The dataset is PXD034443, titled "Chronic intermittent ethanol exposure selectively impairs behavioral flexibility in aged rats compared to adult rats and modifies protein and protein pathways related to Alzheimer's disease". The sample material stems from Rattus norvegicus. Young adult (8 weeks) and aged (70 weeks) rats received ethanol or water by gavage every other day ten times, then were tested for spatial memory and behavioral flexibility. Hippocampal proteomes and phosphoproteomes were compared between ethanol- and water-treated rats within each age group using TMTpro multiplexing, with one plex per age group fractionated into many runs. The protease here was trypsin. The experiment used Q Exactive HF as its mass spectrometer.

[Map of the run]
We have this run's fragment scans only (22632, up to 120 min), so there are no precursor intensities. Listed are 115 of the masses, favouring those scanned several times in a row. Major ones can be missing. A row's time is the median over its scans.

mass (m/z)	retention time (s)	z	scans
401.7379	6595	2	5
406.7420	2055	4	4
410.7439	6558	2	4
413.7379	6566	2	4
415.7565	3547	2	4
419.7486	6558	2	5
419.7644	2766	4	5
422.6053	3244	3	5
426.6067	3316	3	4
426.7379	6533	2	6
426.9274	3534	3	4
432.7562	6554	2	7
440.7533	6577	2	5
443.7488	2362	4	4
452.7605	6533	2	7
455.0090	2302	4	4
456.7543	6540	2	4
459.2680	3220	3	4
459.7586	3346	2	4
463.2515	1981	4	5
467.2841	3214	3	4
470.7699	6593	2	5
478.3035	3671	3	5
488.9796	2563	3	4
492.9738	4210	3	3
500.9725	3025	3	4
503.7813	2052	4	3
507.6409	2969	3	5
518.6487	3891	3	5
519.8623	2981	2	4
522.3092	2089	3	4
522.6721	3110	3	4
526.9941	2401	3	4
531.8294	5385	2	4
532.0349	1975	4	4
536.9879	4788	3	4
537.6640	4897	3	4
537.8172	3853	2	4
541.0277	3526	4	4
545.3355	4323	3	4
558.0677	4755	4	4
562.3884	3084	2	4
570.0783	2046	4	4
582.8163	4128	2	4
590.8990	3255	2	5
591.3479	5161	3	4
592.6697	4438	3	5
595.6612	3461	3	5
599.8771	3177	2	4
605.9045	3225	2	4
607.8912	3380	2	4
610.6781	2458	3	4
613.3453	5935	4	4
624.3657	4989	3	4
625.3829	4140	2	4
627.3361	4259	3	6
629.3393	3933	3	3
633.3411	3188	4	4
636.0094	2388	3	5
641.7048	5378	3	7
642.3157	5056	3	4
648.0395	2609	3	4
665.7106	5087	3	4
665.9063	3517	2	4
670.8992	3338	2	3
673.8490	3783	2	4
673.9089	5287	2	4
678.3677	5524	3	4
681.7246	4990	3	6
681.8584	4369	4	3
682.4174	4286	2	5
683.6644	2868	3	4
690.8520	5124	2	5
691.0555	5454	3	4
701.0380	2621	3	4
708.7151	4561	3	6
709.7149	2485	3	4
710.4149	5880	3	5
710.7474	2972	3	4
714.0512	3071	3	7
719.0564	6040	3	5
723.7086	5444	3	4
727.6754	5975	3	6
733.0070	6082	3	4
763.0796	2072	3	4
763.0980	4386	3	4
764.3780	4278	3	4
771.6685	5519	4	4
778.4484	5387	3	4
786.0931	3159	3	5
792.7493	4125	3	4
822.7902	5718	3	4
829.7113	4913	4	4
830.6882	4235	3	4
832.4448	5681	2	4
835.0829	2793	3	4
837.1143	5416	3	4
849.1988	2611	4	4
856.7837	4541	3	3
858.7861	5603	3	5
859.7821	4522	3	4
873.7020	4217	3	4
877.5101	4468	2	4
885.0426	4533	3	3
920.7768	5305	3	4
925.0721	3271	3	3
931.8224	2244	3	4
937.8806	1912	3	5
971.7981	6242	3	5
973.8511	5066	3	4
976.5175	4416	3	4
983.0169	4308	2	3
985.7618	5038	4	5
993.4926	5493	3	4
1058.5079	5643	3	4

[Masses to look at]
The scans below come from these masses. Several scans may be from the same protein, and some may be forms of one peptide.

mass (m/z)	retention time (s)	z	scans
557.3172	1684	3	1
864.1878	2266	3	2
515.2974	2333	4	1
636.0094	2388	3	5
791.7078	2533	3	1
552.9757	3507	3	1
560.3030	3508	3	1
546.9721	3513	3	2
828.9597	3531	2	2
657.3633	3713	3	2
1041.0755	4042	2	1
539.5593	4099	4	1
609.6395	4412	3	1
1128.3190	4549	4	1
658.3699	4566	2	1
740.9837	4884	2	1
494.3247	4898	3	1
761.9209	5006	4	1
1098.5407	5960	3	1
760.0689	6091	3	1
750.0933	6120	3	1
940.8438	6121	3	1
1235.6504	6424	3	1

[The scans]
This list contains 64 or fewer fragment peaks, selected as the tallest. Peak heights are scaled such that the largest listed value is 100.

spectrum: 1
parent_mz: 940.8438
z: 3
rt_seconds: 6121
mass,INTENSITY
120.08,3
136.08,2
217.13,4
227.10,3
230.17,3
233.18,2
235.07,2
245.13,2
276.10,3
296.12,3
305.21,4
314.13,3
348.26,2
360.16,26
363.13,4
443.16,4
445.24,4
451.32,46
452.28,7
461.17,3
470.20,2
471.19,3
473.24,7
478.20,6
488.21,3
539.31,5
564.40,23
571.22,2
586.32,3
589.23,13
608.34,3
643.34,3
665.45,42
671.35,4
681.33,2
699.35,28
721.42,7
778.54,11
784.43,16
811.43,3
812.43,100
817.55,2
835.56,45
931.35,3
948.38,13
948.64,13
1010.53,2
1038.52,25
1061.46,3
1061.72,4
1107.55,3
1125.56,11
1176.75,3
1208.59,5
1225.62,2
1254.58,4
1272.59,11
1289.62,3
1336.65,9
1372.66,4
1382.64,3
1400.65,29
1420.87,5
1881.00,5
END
Possible identities:
* [+304.2071]-FSC[+57.0215]IPESM[+15.9949]QPFDLLGITIK[+304.2071]	secure
Interpreted peaks:
m/z 120.08: immonium F
m/z 217.13: internal-PF-28
m/z 227.10: internal-PE
m/z 235.07: internal-SM[+15.9949]
m/z 245.13: internal-PF
m/z 276.10: internal-M[+15.9949]Q
m/z 296.12: internal-PES-18
m/z 305.21: intact tag
m/z 314.13: internal-PES
m/z 360.16: internal-PFD
m/z 363.13: internal-SM[+15.9949]Q
m/z 451.32: y1
m/z 452.28: b1
m/z 461.17: internal-PESM[+15.9949]
m/z 473.24: internal-PFDL
m/z 488.21: internal-QPFD
m/z 539.31: b2
m/z 564.40: y2
m/z 586.32: internal-PFDLL
m/z 589.23: internal-PESM[+15.9949]Q
m/z 643.34: internal-PFDLLG
m/z 665.45: y3
m/z 671.35: a3
m/z 681.33: b3-18
m/z 699.35: b3
m/z 778.54: y4
m/z 784.43: a4
m/z 812.43: b4
m/z 817.55: y5-18
m/z 835.56: y5
m/z 948.64: y6
m/z 1010.53: a6
m/z 1038.52: b6
m/z 1061.72: y7
m/z 1107.55: b7-18
m/z 1125.56: b7
m/z 1176.75: y8
m/z 1208.59: b8-64
m/z 1254.58: b8-18
m/z 1272.59: b8
m/z 1336.65: b9-64
m/z 1372.66: a9
m/z 1382.64: b9-18
m/z 1400.65: b9
m/z 1420.87: y10

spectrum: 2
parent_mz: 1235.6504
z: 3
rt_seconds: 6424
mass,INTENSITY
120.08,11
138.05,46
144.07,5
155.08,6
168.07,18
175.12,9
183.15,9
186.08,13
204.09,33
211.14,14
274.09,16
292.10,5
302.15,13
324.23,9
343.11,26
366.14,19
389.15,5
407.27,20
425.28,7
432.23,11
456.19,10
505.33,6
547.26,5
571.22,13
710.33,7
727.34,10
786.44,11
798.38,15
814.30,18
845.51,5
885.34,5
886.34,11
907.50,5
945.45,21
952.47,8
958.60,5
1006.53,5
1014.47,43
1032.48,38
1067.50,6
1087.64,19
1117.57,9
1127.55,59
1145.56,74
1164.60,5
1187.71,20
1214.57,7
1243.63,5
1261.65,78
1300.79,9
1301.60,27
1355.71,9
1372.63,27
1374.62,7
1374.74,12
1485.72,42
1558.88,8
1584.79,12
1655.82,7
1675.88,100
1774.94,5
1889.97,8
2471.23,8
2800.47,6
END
Possible identities:
* [+304.2071]-FC[+57.0215]DAFSIPLITFVDVPGFLPGTAQEYGGIIR	probable
Interpreted peaks:
m/z 120.08: immonium F
m/z 155.08: internal-PG
m/z 175.12: y1
m/z 183.15: internal-IP-28
m/z 211.14: internal-IP
m/z 302.15: internal-PGF
m/z 324.23: internal-IPL
m/z 425.28: internal-PLIT
m/z 727.34: b3
m/z 798.38: b4
m/z 945.45: b5
m/z 1006.53: y9
m/z 1014.47: b6-18
m/z 1032.48: b6
m/z 1117.57: a7
m/z 1127.55: b7-18
m/z 1145.56: b7
m/z 1164.60: y11
m/z 1243.63: y12-18
m/z 1261.65: y12
m/z 1355.71: b9
m/z 1374.74: y13
m/z 1675.88: y16
m/z 1774.94: y17
m/z 1889.97: y18

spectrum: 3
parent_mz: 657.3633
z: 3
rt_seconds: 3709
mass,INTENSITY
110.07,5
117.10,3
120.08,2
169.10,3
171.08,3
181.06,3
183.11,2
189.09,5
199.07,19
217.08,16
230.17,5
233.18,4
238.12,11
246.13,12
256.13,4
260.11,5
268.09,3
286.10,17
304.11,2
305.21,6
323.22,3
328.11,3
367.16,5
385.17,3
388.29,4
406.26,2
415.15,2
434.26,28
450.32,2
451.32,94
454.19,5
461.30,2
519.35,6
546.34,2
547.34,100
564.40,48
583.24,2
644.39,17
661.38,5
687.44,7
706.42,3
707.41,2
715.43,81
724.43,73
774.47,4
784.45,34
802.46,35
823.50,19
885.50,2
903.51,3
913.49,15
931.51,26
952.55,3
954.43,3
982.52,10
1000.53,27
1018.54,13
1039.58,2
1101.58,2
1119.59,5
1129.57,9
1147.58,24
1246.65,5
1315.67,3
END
Possible identities:
* [+304.2071]-ELPASESEVC[+57.0215]IK[+304.2071]	secure
Interpreted peaks:
m/z 169.10: internal-PA
m/z 189.09: internal-SE-28
m/z 199.07: internal-SE-18
m/z 217.08: internal-SE
m/z 238.12: internal-PAS-18
m/z 256.13: internal-PAS
m/z 260.11: internal-VC[+57.0215]
m/z 286.10: internal-SES-18
m/z 304.11: internal-SES
m/z 305.21: intact tag
m/z 385.17: internal-PASE
m/z 406.26: a1
m/z 434.26: b1
m/z 451.32: y1
m/z 519.35: a2
m/z 547.34: b2
m/z 564.40: y2
m/z 644.39: b3
m/z 687.44: a4
m/z 706.42: y3-18
m/z 707.41: y3-17
m/z 715.43: b4
m/z 724.43: y3
m/z 774.47: a5
m/z 784.45: b5-18
m/z 802.46: b5
m/z 823.50: y4
m/z 903.51: a6
m/z 913.49: b6-18
m/z 931.51: b6
m/z 952.55: y5
m/z 1000.53: b7-18
m/z 1018.54: b7
m/z 1039.58: y6
m/z 1119.59: a8
m/z 1129.57: b8-18
m/z 1147.58: b8
m/z 1246.65: b9

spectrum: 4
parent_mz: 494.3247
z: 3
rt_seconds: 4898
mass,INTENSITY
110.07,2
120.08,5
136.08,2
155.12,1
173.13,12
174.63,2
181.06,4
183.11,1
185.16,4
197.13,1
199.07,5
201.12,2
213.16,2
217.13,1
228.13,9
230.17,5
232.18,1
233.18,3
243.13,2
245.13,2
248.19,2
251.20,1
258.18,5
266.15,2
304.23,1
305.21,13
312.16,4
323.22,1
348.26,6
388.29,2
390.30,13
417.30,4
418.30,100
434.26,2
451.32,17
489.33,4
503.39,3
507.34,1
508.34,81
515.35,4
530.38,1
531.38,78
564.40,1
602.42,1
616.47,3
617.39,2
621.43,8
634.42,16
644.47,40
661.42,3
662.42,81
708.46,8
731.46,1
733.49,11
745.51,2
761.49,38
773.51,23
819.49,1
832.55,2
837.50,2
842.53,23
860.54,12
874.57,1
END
Possible identities:
* [+304.2071]-LLIESLGK[+304.2071]	secure
Interpreted peaks:
m/z 173.13: internal-SL-28
m/z 183.11: internal-SL-18
m/z 201.12: internal-SL
m/z 243.13: internal-IE
m/z 305.21: intact tag
m/z 390.30: a1
m/z 418.30: b1
m/z 451.32: y1
m/z 503.39: a2
m/z 508.34: y2
m/z 531.38: b2
m/z 616.47: a3
m/z 621.43: y3
m/z 644.47: b3
m/z 708.46: y4
m/z 745.51: a4
m/z 773.51: b4
m/z 819.49: y5-18
m/z 832.55: a5
m/z 837.50: y5
m/z 842.53: b5-18
m/z 860.54: b5

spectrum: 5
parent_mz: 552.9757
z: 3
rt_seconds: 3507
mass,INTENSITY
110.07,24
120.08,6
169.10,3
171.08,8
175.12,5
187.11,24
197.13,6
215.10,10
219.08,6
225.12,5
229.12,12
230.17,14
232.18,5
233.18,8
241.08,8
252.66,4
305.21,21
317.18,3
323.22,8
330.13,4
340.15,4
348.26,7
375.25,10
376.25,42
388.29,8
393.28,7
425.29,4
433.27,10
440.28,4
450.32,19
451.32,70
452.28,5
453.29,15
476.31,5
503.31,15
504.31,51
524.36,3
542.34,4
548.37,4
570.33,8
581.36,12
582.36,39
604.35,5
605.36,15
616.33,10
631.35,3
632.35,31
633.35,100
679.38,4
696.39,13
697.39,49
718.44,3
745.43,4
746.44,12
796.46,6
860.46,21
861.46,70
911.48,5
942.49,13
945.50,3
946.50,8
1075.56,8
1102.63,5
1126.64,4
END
Possible identities:
* [+304.2071]-AQELDVDMK[+304.2071]	secure
Interpreted peaks:
m/z 187.11: internal-DV-28
m/z 215.10: internal-DV
m/z 229.12: internal-LD
m/z 305.21: intact tag
m/z 330.13: internal-DVD
m/z 348.26: a1
m/z 376.25: b1
m/z 451.32: y1
m/z 476.31: a2
m/z 504.31: b2
m/z 582.36: y2
m/z 605.36: a3
m/z 616.33: b3-17
m/z 633.35: b3
m/z 679.38: y3-18
m/z 697.39: y3
m/z 718.44: a4
m/z 746.44: b4
m/z 796.46: y4
m/z 861.46: b5
m/z 911.48: y5
m/z 1075.56: b7

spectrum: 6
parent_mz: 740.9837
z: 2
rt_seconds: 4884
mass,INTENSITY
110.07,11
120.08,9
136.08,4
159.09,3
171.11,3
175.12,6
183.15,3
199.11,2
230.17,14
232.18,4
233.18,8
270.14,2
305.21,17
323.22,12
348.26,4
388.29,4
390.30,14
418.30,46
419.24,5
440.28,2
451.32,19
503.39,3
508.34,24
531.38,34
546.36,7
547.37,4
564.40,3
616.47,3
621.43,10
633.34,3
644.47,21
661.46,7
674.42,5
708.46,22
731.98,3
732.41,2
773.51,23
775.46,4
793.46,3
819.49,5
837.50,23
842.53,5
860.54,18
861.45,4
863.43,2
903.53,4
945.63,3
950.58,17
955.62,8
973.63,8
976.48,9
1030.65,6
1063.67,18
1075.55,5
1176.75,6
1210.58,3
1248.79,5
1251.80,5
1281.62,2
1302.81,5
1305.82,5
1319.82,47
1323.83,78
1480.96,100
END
The same neutral mass as scan 4, at another charge and at about the same time. Recurring here: that scan's b3, b4, b5, y1, y2, y3, y4 and y5.
Possible identities:
* [+304.2071]-LLIESLGK[+304.2071]	secure
Interpreted peaks:
m/z 171.11: internal-LG
m/z 305.21: intact tag
m/z 390.30: a1
m/z 418.30: b1
m/z 451.32: y1
m/z 503.39: a2
m/z 508.34: y2
m/z 531.38: b2
m/z 616.47: a3
m/z 621.43: y3
m/z 644.47: b3
m/z 708.46: y4
m/z 731.98: p-18^2
m/z 773.51: b4
m/z 819.49: y5-18
m/z 837.50: y5
m/z 842.53: b5-18
m/z 860.54: b5
m/z 945.63: a6
m/z 950.58: y6
m/z 955.62: b6-18
m/z 973.63: b6
m/z 1030.65: b7
m/z 1063.67: y7
m/z 1480.96: p
Probable second peptide in the scan: [+304.2071]-LQQTQNQVDEVVDIMR [z=3] - y1 175.12, y3 419.24, b2 546.36, y5 633.34, b3 674.42, y6 732.41, b4 775.46, y7 861.45, b5 903.53, y8 976.48, y9 1075.55

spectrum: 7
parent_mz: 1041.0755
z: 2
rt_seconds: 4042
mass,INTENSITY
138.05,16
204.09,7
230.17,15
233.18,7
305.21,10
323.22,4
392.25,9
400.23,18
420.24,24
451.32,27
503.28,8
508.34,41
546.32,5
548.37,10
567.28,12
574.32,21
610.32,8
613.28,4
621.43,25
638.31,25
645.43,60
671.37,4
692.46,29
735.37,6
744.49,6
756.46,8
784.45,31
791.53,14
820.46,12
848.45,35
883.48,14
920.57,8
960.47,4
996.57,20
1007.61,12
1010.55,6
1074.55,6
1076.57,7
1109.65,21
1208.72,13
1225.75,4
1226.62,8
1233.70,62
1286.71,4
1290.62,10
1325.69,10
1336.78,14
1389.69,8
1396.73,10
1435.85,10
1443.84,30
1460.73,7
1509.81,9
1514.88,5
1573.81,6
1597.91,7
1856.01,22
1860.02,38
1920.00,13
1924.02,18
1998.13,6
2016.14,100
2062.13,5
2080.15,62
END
Possible identities:
* [+304.2071]-DM[+15.9949]APLPESEVALGK[+304.2071]	secure
Interpreted peaks:
m/z 305.21: intact tag
m/z 392.25: a1
m/z 420.24: b1
m/z 451.32: y1
m/z 503.28: b2-64
m/z 508.34: y2
m/z 567.28: b2
m/z 574.32: b3-64
m/z 610.32: a3
m/z 613.28: internal-PESEVA
m/z 621.43: y3
m/z 638.31: b3
m/z 671.37: b4-64
m/z 692.46: y4
m/z 735.37: b4
m/z 784.45: b5-64
m/z 791.53: y5
m/z 820.46: a5
m/z 848.45: b5
m/z 920.57: y6
m/z 1007.61: y7
m/z 1010.55: b7-64
m/z 1074.55: b7
m/z 1226.62: b9-64
m/z 1233.70: y9
m/z 1290.62: b9
m/z 1325.69: b10-64
m/z 1389.69: b10
m/z 1396.73: b11-64
m/z 1443.84: y11
m/z 1460.73: b11
m/z 1509.81: b12-64
m/z 1514.88: y12
m/z 1573.81: b12
m/z 1597.91: y13-64

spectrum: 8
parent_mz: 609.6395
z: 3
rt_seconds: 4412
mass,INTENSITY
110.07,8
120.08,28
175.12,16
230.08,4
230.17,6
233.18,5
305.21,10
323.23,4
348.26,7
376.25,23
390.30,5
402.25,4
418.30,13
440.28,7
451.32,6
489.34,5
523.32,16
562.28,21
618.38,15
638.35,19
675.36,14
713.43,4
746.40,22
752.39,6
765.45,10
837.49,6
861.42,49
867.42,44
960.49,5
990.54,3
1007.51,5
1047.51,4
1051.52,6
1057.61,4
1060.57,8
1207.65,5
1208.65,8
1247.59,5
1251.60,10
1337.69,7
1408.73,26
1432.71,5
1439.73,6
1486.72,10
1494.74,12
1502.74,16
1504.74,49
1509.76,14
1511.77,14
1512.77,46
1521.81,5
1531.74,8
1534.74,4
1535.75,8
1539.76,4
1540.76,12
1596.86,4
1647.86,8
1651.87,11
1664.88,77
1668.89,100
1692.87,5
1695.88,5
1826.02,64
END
Possible identities:
* [+304.2071]-AFDNDVDALC[+57.0215]NLR	secure
Interpreted peaks:
m/z 120.08: immonium F
m/z 175.12: y1
m/z 305.21: intact tag
m/z 348.26: a1
m/z 376.25: b1
m/z 402.25: y3
m/z 523.32: b2
m/z 562.28: y4
m/z 638.35: b3
m/z 675.36: y5
m/z 746.40: y6
m/z 752.39: b4
m/z 861.42: y7
m/z 867.42: b5
m/z 960.49: y8

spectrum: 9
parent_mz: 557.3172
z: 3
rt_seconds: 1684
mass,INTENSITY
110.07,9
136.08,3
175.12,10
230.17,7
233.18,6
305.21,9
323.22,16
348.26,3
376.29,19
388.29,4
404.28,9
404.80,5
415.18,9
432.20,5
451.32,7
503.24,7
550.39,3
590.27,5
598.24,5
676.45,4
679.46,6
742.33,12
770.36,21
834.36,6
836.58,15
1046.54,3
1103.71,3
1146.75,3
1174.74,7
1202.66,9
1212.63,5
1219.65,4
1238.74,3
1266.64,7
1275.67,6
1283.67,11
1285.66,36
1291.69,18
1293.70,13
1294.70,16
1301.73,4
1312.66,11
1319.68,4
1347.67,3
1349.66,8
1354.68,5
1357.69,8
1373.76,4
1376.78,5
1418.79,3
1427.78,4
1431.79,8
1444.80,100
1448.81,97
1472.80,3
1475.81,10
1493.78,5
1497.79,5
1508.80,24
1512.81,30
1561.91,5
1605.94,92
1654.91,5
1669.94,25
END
Possible identities:
* [+304.2071]-VK[+304.2071]PM[+15.9949]SAPC[+57.0215]R	probable
Interpreted peaks:
m/z 175.12: y1
m/z 305.21: intact tag
m/z 376.29: a1
m/z 404.28: b1
m/z 415.18: y3-17
m/z 432.20: y3
m/z 503.24: y4
m/z 590.27: y5
m/z 770.36: y7-64
m/z 834.36: y7
m/z 836.58: b2
m/z 1103.71: b5-64
m/z 1174.74: b6-64
m/z 1202.66: y8-64
m/z 1238.74: b6
m/z 1669.94: p

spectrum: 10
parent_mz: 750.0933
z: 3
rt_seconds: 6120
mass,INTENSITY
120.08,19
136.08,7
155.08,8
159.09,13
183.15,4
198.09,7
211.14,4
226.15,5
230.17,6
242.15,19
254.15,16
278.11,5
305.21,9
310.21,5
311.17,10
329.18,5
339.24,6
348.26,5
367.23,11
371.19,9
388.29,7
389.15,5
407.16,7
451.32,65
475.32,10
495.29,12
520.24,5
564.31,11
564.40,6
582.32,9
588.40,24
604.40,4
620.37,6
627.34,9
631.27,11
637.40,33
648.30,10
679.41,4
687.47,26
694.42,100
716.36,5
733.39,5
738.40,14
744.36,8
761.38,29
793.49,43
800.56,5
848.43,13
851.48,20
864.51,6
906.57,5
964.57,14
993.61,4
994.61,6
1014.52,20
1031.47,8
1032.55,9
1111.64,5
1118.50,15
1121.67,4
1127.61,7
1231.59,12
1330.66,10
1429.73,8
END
Possible identities:
* LQEYNIPGVIQSLVGWK[+304.2071]	secure
Interpreted peaks:
m/z 136.08: immonium Y
m/z 155.08: internal-PG
m/z 159.09: immonium W
m/z 183.15: internal-IP-28
m/z 211.14: internal-IP
m/z 242.15: b2
m/z 254.15: internal-PGV
m/z 278.11: internal-YN
m/z 305.21: intact tag
m/z 311.17: internal-IQS-18
m/z 329.18: internal-IQS
m/z 367.23: internal-IPGV
m/z 371.19: b3
m/z 389.15: internal-EYN-18
m/z 407.16: internal-EYN
m/z 451.32: y1
m/z 495.29: internal-PGVIQ
m/z 520.24: internal-EYNI
m/z 582.32: internal-PGVIQS
m/z 620.37: y2-17
m/z 631.27: b5-17
m/z 637.40: y2
m/z 648.30: b5
m/z 694.42: y3
m/z 733.39: a6
m/z 744.36: b6-17
m/z 761.38: b6
m/z 793.49: y4
m/z 906.57: y5
m/z 993.61: y6
m/z 1014.52: b9
m/z 1121.67: y7
m/z 1127.61: b10

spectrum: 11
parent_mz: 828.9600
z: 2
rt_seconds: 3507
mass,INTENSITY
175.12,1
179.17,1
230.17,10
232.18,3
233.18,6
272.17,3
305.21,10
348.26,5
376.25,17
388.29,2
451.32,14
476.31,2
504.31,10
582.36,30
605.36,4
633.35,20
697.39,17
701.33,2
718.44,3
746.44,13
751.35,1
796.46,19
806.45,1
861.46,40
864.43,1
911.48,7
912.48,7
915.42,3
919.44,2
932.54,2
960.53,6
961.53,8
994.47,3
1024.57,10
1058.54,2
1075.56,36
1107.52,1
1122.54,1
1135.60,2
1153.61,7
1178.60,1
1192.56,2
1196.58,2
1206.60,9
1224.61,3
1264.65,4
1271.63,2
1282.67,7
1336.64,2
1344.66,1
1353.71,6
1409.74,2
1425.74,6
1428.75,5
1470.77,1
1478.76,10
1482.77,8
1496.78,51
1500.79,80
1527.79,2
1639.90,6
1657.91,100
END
The same neutral mass as scan 5, in a different charge state and at about the same time. Recurring here: scan 5's b4, b5, b7, y1, y2, y3, y4 and y5.
Possible identities:
* [+304.2071]-AQELDVDMK[+304.2071]	secure
Interpreted peaks:
m/z 305.21: intact tag
m/z 348.26: a1
m/z 376.25: b1
m/z 451.32: y1
m/z 476.31: a2
m/z 504.31: b2
m/z 582.36: y2
m/z 605.36: a3
m/z 633.35: b3
m/z 697.39: y3
m/z 718.44: a4
m/z 746.44: b4
m/z 796.46: y4
m/z 861.46: b5
m/z 911.48: y5
m/z 912.48: y5 iso1
m/z 932.54: a6
m/z 960.53: b6
m/z 1024.57: y6
m/z 1058.54: b7-17
m/z 1075.56: b7
m/z 1135.60: y7-18
m/z 1153.61: y7
m/z 1178.60: a8
m/z 1206.60: b8
m/z 1264.65: y8-17

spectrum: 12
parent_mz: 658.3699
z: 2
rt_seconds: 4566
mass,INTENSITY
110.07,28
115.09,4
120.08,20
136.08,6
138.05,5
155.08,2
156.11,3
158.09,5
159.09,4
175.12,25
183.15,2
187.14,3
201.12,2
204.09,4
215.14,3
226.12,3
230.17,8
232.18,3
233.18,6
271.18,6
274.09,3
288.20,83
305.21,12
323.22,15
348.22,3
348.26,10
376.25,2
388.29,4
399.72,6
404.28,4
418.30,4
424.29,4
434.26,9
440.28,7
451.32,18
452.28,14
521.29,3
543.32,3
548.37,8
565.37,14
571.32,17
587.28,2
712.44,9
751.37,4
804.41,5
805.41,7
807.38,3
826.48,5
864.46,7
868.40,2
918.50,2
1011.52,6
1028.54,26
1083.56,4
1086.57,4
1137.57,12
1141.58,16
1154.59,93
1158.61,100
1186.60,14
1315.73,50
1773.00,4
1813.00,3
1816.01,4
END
Possible identities:
* [+304.2071]-FLFNSDLR	secure
Interpreted peaks:
m/z 120.08: immonium F
m/z 158.09: y1-17
m/z 175.12: y1
m/z 271.18: y2-17
m/z 288.20: y2
m/z 305.21: intact tag
m/z 424.29: a1
m/z 452.28: b1
m/z 565.37: b2
m/z 587.28: y5-17
m/z 712.44: b3
m/z 751.37: y6
m/z 826.48: b4
m/z 864.46: y7
m/z 1011.52: b6-17
m/z 1028.54: b6
m/z 1315.73: p

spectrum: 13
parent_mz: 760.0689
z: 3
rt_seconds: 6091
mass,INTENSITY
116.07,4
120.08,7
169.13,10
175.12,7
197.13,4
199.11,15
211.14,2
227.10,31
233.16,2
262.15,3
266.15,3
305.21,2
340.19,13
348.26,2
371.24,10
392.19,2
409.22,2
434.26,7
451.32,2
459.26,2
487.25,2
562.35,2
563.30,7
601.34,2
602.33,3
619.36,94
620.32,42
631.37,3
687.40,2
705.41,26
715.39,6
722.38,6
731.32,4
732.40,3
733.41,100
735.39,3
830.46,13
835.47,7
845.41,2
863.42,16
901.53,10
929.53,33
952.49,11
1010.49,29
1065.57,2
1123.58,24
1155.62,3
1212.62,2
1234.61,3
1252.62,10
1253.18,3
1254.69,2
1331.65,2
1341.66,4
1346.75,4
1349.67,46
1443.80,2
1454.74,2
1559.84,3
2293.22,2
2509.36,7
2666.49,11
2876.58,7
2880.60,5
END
Possible identities:
* [+304.2071]-EEGLPVPELFEDPLFSR	secure
Interpreted peaks:
m/z 120.08: immonium F
m/z 169.13: internal-PV-28
m/z 175.12: y1
m/z 197.13: internal-PV
m/z 199.11: internal-PE-28
m/z 211.14: internal-LP
m/z 227.10: internal-PE
m/z 262.15: y2
m/z 305.21: intact tag
m/z 340.19: internal-PEL
m/z 392.19: y3-17
m/z 409.22: y3
m/z 434.26: b1
m/z 487.25: internal-PELF
m/z 563.30: b2
m/z 601.34: y5-18
m/z 602.33: y5-17
m/z 619.36: y5
m/z 620.32: b3
m/z 705.41: a4
m/z 715.39: b4-18
m/z 731.32: internal-PELFED
m/z 733.41: b4
m/z 830.46: b5
m/z 845.41: y7-18
m/z 863.42: y7
m/z 901.53: a6
m/z 929.53: b6
m/z 1010.49: y8
m/z 1123.58: y9
m/z 1155.62: b8
m/z 1234.61: y10-18
m/z 1252.62: y10
m/z 1331.65: y11-18
m/z 1349.67: y11

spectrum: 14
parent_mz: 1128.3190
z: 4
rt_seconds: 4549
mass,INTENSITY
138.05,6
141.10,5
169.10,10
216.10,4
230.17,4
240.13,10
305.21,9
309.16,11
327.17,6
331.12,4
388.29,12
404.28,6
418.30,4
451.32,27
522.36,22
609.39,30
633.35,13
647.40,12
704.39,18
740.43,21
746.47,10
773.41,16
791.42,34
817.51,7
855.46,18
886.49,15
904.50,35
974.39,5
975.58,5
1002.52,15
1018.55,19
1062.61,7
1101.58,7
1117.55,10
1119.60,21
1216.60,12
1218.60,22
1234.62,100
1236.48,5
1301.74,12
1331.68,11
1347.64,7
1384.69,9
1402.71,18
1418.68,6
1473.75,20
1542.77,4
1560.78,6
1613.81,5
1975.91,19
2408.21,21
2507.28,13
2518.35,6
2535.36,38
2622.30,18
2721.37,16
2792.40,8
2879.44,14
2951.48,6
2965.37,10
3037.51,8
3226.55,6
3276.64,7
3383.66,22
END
Possible identities:
* [+304.2071]-VNDASINTDPAASASAVDVK[+304.2071]PAASC[+57.0215]AAETDFDMSAK[+304.2071]	secure
Interpreted peaks:
m/z 141.10: internal-PA-28
m/z 169.10: internal-PA
m/z 216.10: internal-NT
m/z 240.13: internal-PAA
m/z 305.21: intact tag
m/z 327.17: internal-PAAS
m/z 331.12: internal-NTD
m/z 404.28: b1
m/z 451.32: y1
m/z 522.36: y2
m/z 609.39: y3
m/z 633.35: b3
m/z 647.40: internal-DVK[+304.2071]
m/z 704.39: b4
m/z 740.43: y4
m/z 746.47: internal-VDVK[+304.2071]
m/z 773.41: b5-18
m/z 791.42: b5
m/z 855.46: y5
m/z 886.49: b6-18
m/z 904.50: b6
m/z 1002.52: y6
m/z 1018.55: b7
m/z 1101.58: b8-18
m/z 1117.55: y7
m/z 1119.60: b8
m/z 1216.60: b9-18
m/z 1218.60: y8
m/z 1234.62: b9
m/z 1331.68: b10
m/z 1347.64: y9
m/z 1384.69: b11-18
m/z 1402.71: b11
m/z 1418.68: y10
m/z 1473.75: b12
m/z 1542.77: b13-18
m/z 1560.78: b13
m/z 1613.81: b14-18
m/z 1975.91: y16
m/z 2408.21: y17
m/z 2507.28: y18
m/z 2518.35: b20-17
m/z 2535.36: b20
m/z 2622.30: y19
m/z 2721.37: y20
m/z 2792.40: y21
m/z 2879.44: y22
m/z 3037.51: y24
m/z 3276.64: y27

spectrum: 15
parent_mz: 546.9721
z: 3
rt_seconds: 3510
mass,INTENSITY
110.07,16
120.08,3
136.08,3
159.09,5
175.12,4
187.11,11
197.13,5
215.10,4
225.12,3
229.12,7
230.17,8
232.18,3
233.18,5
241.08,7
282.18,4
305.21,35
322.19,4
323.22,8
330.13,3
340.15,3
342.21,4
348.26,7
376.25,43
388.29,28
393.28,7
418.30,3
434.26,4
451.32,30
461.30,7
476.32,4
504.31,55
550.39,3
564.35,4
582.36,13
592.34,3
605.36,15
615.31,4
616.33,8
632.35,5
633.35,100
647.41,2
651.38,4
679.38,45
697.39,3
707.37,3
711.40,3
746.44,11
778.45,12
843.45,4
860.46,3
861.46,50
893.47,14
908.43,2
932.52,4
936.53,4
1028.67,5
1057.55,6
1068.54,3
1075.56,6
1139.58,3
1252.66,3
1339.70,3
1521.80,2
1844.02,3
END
Compared with scan 5, the neutral mass is about 18.01 Da lighter. The peaks in common include that scan's b1, b2, b3, b4, b5, y1 and y2. Shifted by that mass: that scan's b7 to 1057.55, y3 to 679.38, y4 to 778.45, y5 to 893.47.
Possible identities:
* [+304.2071]-AQELDVD[-18.0106]MK[+304.2071]	probable
Interpreted peaks:
m/z 187.11: internal-DV-28
m/z 215.10: internal-DV
m/z 229.12: internal-LD
m/z 305.21: intact tag
m/z 348.26: a1
m/z 376.25: b1
m/z 451.32: y1
m/z 476.32: a2
m/z 504.31: b2
m/z 564.35: y2-18
m/z 582.36: y2
m/z 605.36: a3
m/z 616.33: b3-17
m/z 633.35: b3
m/z 679.38: y3
m/z 746.44: b4
m/z 778.45: y4
m/z 843.45: b5-18
m/z 861.46: b5
m/z 893.47: y5
m/z 1057.55: b7

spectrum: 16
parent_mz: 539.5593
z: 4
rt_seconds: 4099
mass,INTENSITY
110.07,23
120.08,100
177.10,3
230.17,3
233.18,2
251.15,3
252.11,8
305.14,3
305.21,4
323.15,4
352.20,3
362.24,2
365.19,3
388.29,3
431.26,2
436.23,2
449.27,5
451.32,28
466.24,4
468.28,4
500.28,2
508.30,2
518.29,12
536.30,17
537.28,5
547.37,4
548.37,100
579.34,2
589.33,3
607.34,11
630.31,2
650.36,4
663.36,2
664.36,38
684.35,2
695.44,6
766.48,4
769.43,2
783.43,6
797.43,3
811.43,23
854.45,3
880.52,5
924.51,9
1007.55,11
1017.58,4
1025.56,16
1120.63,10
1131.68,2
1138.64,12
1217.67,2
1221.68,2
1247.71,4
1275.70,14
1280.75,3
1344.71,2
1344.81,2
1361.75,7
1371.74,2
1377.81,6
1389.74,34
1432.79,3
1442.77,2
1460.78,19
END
Possible identities:
* [+304.2071]-GSSAGFLTLHNAFPK[+304.2071]	secure
Interpreted peaks:
m/z 110.07: immonium H
m/z 120.08: immonium F
m/z 251.15: internal-LH
m/z 252.11: internal-HN
m/z 305.21: intact tag
m/z 323.15: internal-HNA
m/z 352.20: internal-TLH
m/z 362.24: b1
m/z 365.19: internal-LHN
m/z 431.26: b2-18
m/z 436.23: internal-LHNA
m/z 449.27: b2
m/z 451.32: y1
m/z 466.24: internal-TLHN
m/z 508.30: a3
m/z 518.29: b3-18
m/z 536.30: b3
m/z 548.37: y2
m/z 579.34: a4
m/z 589.33: b4-18
m/z 607.34: b4
m/z 664.36: b5
m/z 695.44: y3
m/z 766.48: y4
m/z 783.43: a6
m/z 811.43: b6
m/z 880.52: y5
m/z 924.51: b7
m/z 1007.55: b8-18
m/z 1017.58: y6
m/z 1025.56: b8
m/z 1120.63: b9-18
m/z 1138.64: b9
m/z 1247.71: a10
m/z 1275.70: b10
m/z 1344.81: y9
m/z 1361.75: a11
m/z 1371.74: b11-18
m/z 1389.74: b11
m/z 1432.79: a12
m/z 1442.77: b12-18
m/z 1460.78: b12

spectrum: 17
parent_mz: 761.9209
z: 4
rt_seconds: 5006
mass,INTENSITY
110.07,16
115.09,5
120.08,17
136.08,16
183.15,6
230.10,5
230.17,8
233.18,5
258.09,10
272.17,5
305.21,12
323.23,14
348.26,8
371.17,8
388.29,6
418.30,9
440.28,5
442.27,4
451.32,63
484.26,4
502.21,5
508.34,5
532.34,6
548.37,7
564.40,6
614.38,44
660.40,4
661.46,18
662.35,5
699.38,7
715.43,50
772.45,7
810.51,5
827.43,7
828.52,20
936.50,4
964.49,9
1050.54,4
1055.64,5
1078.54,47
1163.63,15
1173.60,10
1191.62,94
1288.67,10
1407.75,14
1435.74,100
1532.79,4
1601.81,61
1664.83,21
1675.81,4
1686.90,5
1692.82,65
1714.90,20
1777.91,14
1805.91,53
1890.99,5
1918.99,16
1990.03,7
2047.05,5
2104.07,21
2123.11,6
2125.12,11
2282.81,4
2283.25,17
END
Possible identities:
* [+304.2071]-HQEQHNIPFPC[+57.0215]LLAGGLLTYK[+304.2071]	secure
Interpreted peaks:
m/z 110.07: immonium H
m/z 120.08: immonium F
m/z 136.08: immonium Y
m/z 230.10: internal-PC[+57.0215]-28
m/z 258.09: internal-PC[+57.0215]
m/z 305.21: intact tag
m/z 371.17: internal-PC[+57.0215]L
m/z 442.27: b1
m/z 451.32: y1
m/z 484.26: internal-PC[+57.0215]LL
m/z 502.21: internal-PFPC[+57.0215]
m/z 614.38: y2
m/z 699.38: b3
m/z 715.43: y3
m/z 810.51: y4-18
m/z 827.43: b4
m/z 828.52: y4
m/z 936.50: a5
m/z 964.49: b5
m/z 1050.54: a6
m/z 1055.64: y7
m/z 1078.54: b6
m/z 1163.63: a7
m/z 1191.62: b7
m/z 1288.67: b8
m/z 1407.75: a9
m/z 1435.74: b9
m/z 1532.79: b10
m/z 1664.83: a11
m/z 1675.81: b11-17
m/z 1692.82: b11
m/z 1777.91: a12
m/z 1805.91: b12
m/z 1890.99: a13
m/z 1918.99: b13
m/z 1990.03: b14
m/z 2047.05: b15
m/z 2104.07: b16

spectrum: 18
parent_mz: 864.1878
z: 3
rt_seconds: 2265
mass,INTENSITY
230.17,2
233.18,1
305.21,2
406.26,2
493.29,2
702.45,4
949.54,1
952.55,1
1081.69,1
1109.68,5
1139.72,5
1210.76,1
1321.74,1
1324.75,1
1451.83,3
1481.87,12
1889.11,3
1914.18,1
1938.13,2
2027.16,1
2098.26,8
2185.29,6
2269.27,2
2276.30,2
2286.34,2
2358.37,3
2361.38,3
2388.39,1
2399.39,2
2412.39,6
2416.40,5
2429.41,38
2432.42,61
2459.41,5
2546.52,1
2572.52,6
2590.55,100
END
Possible identities:
* [+304.2071]-TSPSK[+304.2071]PSSAPALRPGPK[+304.2071]	probable
Interpreted peaks:
m/z 305.21: intact tag
m/z 406.26: b1
m/z 493.29: b2
m/z 702.45: y4
m/z 1081.69: a5
m/z 1109.68: b5
m/z 1139.72: y8
m/z 1210.76: y9
m/z 1451.83: b9
m/z 1481.87: y12
m/z 1889.11: b13
m/z 1914.18: y13
m/z 2098.26: y15
m/z 2185.29: y16
m/z 2590.55: p

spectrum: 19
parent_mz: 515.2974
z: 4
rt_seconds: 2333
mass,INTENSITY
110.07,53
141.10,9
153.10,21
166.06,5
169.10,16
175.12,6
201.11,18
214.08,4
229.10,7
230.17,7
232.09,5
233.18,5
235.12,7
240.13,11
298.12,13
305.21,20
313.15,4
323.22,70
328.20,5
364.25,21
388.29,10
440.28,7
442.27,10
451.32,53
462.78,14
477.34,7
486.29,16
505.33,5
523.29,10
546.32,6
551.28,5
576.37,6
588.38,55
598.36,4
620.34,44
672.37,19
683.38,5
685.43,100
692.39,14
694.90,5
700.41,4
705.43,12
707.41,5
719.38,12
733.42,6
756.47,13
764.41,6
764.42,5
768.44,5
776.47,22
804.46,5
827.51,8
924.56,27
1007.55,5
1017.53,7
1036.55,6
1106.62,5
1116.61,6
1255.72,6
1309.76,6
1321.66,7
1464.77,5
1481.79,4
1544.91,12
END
Possible identities:
* [+304.2071]-PMSLASGSVPAAPHK[+304.2071]	secure
Interpreted peaks:
m/z 110.07: immonium H
m/z 141.10: internal-PA-28
m/z 169.10: internal-PA
m/z 214.08: internal-SGS-18
m/z 232.09: internal-SGS
m/z 235.12: internal-PH
m/z 240.13: internal-PAA
m/z 305.21: intact tag
m/z 451.32: y1
m/z 462.78: y6^2
m/z 588.38: y2
m/z 620.34: b3
m/z 685.43: y3
m/z 705.43: a4
m/z 733.42: b4
m/z 756.47: y4
m/z 776.47: a5
m/z 804.46: b5
m/z 827.51: y5
m/z 924.56: y6
m/z 1017.53: b8-18
m/z 1116.61: b9-18

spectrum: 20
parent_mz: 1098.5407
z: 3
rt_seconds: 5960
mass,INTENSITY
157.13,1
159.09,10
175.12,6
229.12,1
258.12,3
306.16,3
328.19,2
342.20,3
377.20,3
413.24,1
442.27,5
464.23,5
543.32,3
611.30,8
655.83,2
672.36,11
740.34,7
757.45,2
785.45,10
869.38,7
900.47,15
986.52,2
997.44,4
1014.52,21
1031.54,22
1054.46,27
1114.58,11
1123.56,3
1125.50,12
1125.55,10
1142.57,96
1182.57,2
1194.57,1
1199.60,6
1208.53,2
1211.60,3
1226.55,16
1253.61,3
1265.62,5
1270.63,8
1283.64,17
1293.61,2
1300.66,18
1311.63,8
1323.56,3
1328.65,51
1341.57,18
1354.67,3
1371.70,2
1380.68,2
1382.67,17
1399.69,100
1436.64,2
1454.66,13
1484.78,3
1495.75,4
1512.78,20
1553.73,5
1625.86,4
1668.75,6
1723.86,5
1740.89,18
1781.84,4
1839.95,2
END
Possible identities:
* [+304.2071]-HTEIDNQWAILDVLDTAGQEEFSAMR	secure
Interpreted peaks:
m/z 159.09: immonium W
m/z 175.12: y1
m/z 229.12: internal-ID
m/z 258.12: internal-WA
m/z 306.16: y2
m/z 328.19: internal-LDV
m/z 342.20: internal-ILD
m/z 377.20: y3
m/z 413.24: internal-AILD
m/z 442.27: b1
m/z 464.23: y4
m/z 543.32: b2
m/z 611.30: y5
m/z 655.83: b8-18^2
m/z 672.36: b3
m/z 740.34: y6
m/z 757.45: a4
m/z 785.45: b4
m/z 869.38: y7
m/z 900.47: b5
m/z 986.52: a6
m/z 997.44: y8
m/z 1014.52: b6
m/z 1054.46: y9
m/z 1114.58: a7
m/z 1125.50: y10
m/z 1125.55: b7-17
m/z 1142.57: b7
m/z 1208.53: y11-18
m/z 1226.55: y11
m/z 1300.66: a8
m/z 1311.63: y23^2
m/z 1323.56: y12-18
m/z 1328.65: b8
m/z 1341.57: y12
m/z 1371.70: a9
m/z 1382.67: b9-17
m/z 1399.69: b9
m/z 1436.64: y13-18
m/z 1454.66: y13
m/z 1484.78: a10
m/z 1495.75: b10-17
m/z 1512.78: b10
m/z 1553.73: y14
m/z 1625.86: b11
m/z 1668.75: y15
m/z 1723.86: b12-17
m/z 1740.89: b12
m/z 1781.84: y16
m/z 1839.95: b13

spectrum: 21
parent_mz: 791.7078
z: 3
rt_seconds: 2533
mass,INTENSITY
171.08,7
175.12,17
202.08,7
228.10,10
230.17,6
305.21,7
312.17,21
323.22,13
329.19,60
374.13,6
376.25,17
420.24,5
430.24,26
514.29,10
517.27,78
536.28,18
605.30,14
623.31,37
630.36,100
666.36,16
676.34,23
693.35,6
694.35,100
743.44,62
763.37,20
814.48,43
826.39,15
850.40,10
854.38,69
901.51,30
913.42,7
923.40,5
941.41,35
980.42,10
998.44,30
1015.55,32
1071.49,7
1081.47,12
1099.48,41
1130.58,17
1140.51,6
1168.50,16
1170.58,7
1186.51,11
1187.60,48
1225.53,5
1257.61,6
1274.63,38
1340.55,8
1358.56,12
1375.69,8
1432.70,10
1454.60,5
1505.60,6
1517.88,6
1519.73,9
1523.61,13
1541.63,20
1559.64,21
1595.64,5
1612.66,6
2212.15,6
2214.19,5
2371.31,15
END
Possible identities:
* [+304.2071]-AC[+57.0215]SAC[+57.0215]SGTSGDNSAIISTPGR	secure
Interpreted peaks:
m/z 175.12: y1
m/z 202.08: internal-NS
m/z 305.21: intact tag
m/z 312.17: y3-17
m/z 329.19: y3
m/z 374.13: internal-SGDN
m/z 376.25: b1
m/z 430.24: y4
m/z 517.27: y5
m/z 536.28: b2
m/z 605.30: b3-18
m/z 623.31: b3
m/z 630.36: y6
m/z 666.36: a4
m/z 676.34: b4-18
m/z 694.35: b4
m/z 743.44: y7
m/z 814.48: y8
m/z 826.39: a5
m/z 854.38: b5
m/z 901.51: y9
m/z 913.42: a6
m/z 923.40: b6-18
m/z 941.41: b6
m/z 980.42: b7-18
m/z 998.44: b7
m/z 1015.55: y10
m/z 1071.49: a8
m/z 1081.47: b8-18
m/z 1099.48: b8
m/z 1130.58: y11
m/z 1168.50: b9-18
m/z 1170.58: y12-17
m/z 1186.51: b9
m/z 1187.60: y12
m/z 1225.53: b10-18
m/z 1257.61: y13-17
m/z 1274.63: y13
m/z 1340.55: b11-18
m/z 1358.56: b11
m/z 1375.69: y14
m/z 1432.70: y15
m/z 1454.60: b12-18
m/z 1519.73: y16
m/z 1541.63: b13-18
m/z 1559.64: b13
m/z 1612.66: b14-18

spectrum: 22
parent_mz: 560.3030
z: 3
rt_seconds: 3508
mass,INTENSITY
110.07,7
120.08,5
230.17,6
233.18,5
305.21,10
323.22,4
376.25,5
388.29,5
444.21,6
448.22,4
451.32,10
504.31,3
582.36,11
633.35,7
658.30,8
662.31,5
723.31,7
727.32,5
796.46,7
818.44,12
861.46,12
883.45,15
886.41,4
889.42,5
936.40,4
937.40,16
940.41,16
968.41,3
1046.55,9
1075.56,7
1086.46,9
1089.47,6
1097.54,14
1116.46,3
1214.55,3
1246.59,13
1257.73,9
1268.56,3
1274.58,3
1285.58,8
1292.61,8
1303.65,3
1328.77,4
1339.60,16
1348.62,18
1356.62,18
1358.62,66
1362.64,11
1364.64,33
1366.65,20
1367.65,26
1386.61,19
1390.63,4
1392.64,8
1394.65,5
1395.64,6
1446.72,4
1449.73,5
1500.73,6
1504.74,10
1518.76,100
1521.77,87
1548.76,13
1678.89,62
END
Possible identities:
* [+304.2071]-AQELDVDMK[+304.2071] + a sodium ion in place of a proton (+21.982 Da) (site open)	uncertain
Interpreted peaks:
m/z 305.21: intact tag
m/z 376.25: b1
m/z 451.32: y1
m/z 504.31: b2
m/z 582.36: y2
m/z 633.35: b3
m/z 818.44: y4
m/z 861.46: b5
m/z 1046.55: y6
m/z 1097.54: b7
m/z 1303.65: y8
m/z 1678.89: p

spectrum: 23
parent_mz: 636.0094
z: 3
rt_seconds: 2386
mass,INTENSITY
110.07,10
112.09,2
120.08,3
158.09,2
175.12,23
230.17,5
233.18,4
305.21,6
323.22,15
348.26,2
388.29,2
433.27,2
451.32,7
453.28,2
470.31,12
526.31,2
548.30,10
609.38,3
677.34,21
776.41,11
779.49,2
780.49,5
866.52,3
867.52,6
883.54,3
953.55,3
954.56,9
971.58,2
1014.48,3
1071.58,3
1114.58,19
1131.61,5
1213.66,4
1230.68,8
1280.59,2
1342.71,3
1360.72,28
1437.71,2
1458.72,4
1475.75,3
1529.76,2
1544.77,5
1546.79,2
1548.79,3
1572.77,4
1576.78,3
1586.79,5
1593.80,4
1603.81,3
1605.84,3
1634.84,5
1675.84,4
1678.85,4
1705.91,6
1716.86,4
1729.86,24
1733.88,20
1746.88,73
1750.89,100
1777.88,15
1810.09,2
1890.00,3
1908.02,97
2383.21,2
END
Possible identities:
* [+304.2071]-GADEVC[+57.0215]SSGLRPVVR	secure
Interpreted peaks:
m/z 112.09: immonium R-17
m/z 158.09: y1-17
m/z 175.12: y1
m/z 305.21: intact tag
m/z 433.27: b2
m/z 453.28: y4-17
m/z 470.31: y4
m/z 548.30: b3
m/z 609.38: y5-17
m/z 677.34: b4
m/z 776.41: b5
m/z 779.49: y7-17
m/z 866.52: y8-17
m/z 883.54: y8
m/z 953.55: y9-17
m/z 1544.77: y14

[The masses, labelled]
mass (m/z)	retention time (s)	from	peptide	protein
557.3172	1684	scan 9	[+304.2071]-VK[+304.2071]PM[+15.9949]SAPC[+57.0215]R	Map4
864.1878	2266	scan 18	[+304.2071]-TSPSK[+304.2071]PSSAPALRPGPK[+304.2071]	Map4
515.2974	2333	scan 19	[+304.2071]-PMSLASGSVPAAPHK[+304.2071]	Map4
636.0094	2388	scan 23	[+304.2071]-GADEVC[+57.0215]SSGLRPVVR	Birc6
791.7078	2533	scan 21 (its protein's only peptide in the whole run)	[+304.2071]-AC[+57.0215]SAC[+57.0215]SGTSGDNSAIISTPGR	Pde4a (rests on one peptide)
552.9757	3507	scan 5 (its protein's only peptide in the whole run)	[+304.2071]-AQELDVDMK[+304.2071]	Ndufs8 (rests on one peptide)
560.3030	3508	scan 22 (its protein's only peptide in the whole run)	[+304.2071]-AQELDVDMK[+304.2071] + a sodium ion in place of a proton (+21.982 Da) (site open) (only a guess)	Ndufs8, if the peptide is right (rests on one peptide)
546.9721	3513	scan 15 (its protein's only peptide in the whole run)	[+304.2071]-AQELDVD[-18.0106]MK[+304.2071]	Ndufs8 (rests on one peptide)
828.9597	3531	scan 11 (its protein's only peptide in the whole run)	[+304.2071]-AQELDVDMK[+304.2071]	Ndufs8 (rests on one peptide)
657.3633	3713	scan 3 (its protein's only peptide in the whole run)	[+304.2071]-ELPASESEVC[+57.0215]IK[+304.2071]	Pde4b (or a close relative) (rests on one peptide)
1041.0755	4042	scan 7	[+304.2071]-DM[+15.9949]APLPESEVALGK[+304.2071]	Map4
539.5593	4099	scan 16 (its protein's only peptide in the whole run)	[+304.2071]-GSSAGFLTLHNAFPK[+304.2071]	Cacng8 (rests on one peptide)
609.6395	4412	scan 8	[+304.2071]-AFDNDVDALC[+57.0215]NLR	Pccb
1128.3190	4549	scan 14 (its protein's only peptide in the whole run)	[+304.2071]-VNDASINTDPAASASAVDVK[+304.2071]PAASC[+57.0215]AAETDFDMSAK[+304.2071]	Tax1bp1 (rests on one peptide)
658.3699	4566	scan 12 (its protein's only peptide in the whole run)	[+304.2071]-FLFNSDLR	Vldlr (rests on one peptide)
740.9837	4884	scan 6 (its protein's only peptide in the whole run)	[+304.2071]-LLIESLGK[+304.2071]	Tbc1d15 (rests on one peptide)
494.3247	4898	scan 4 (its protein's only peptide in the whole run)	[+304.2071]-LLIESLGK[+304.2071]	Tbc1d15 (rests on one peptide)
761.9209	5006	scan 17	[+304.2071]-HQEQHNIPFPC[+57.0215]LLAGGLLTYK[+304.2071]	Birc6
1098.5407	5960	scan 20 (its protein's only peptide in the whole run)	[+304.2071]-HTEIDNQWAILDVLDTAGQEEFSAMR	Mras (rests on one peptide)
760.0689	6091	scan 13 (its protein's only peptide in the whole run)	[+304.2071]-EEGLPVPELFEDPLFSR	Crot (rests on one peptide)
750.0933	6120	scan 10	LQEYNIPGVIQSLVGWK[+304.2071]	Cds2
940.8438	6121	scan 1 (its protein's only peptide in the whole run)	[+304.2071]-FSC[+57.0215]IPESM[+15.9949]QPFDLLGITIK[+304.2071]	Mvb12b (rests on one peptide)
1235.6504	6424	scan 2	[+304.2071]-FC[+57.0215]DAFSIPLITFVDVPGFLPGTAQEYGGIIR	Pccb

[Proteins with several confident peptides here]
- Scans 2 and 8: 2 peptides of Propionyl-CoA carboxylase beta chain, mitochondrial (Pccb, P07633). These scans cover residues 262-274 and 382-412 of its 541 residues.
- Scans 7, 9, 18 and 19: 4 peptides of Microtubule-associated protein 4 (Map4, Q5M7W5). These scans cover residues 476-489, 712-726, 760-776 and 863-871 of its 1057 residues.
- Scans 17 and 23: 2 peptides of Dual E2 ubiquitin-conjugating enzyme/E3 ubiquitin-protein ligase BIRC6 (Birc6, A0A0G2JZ53). These scans cover residues 616-636 and 1305-1319 of its 4949 residues.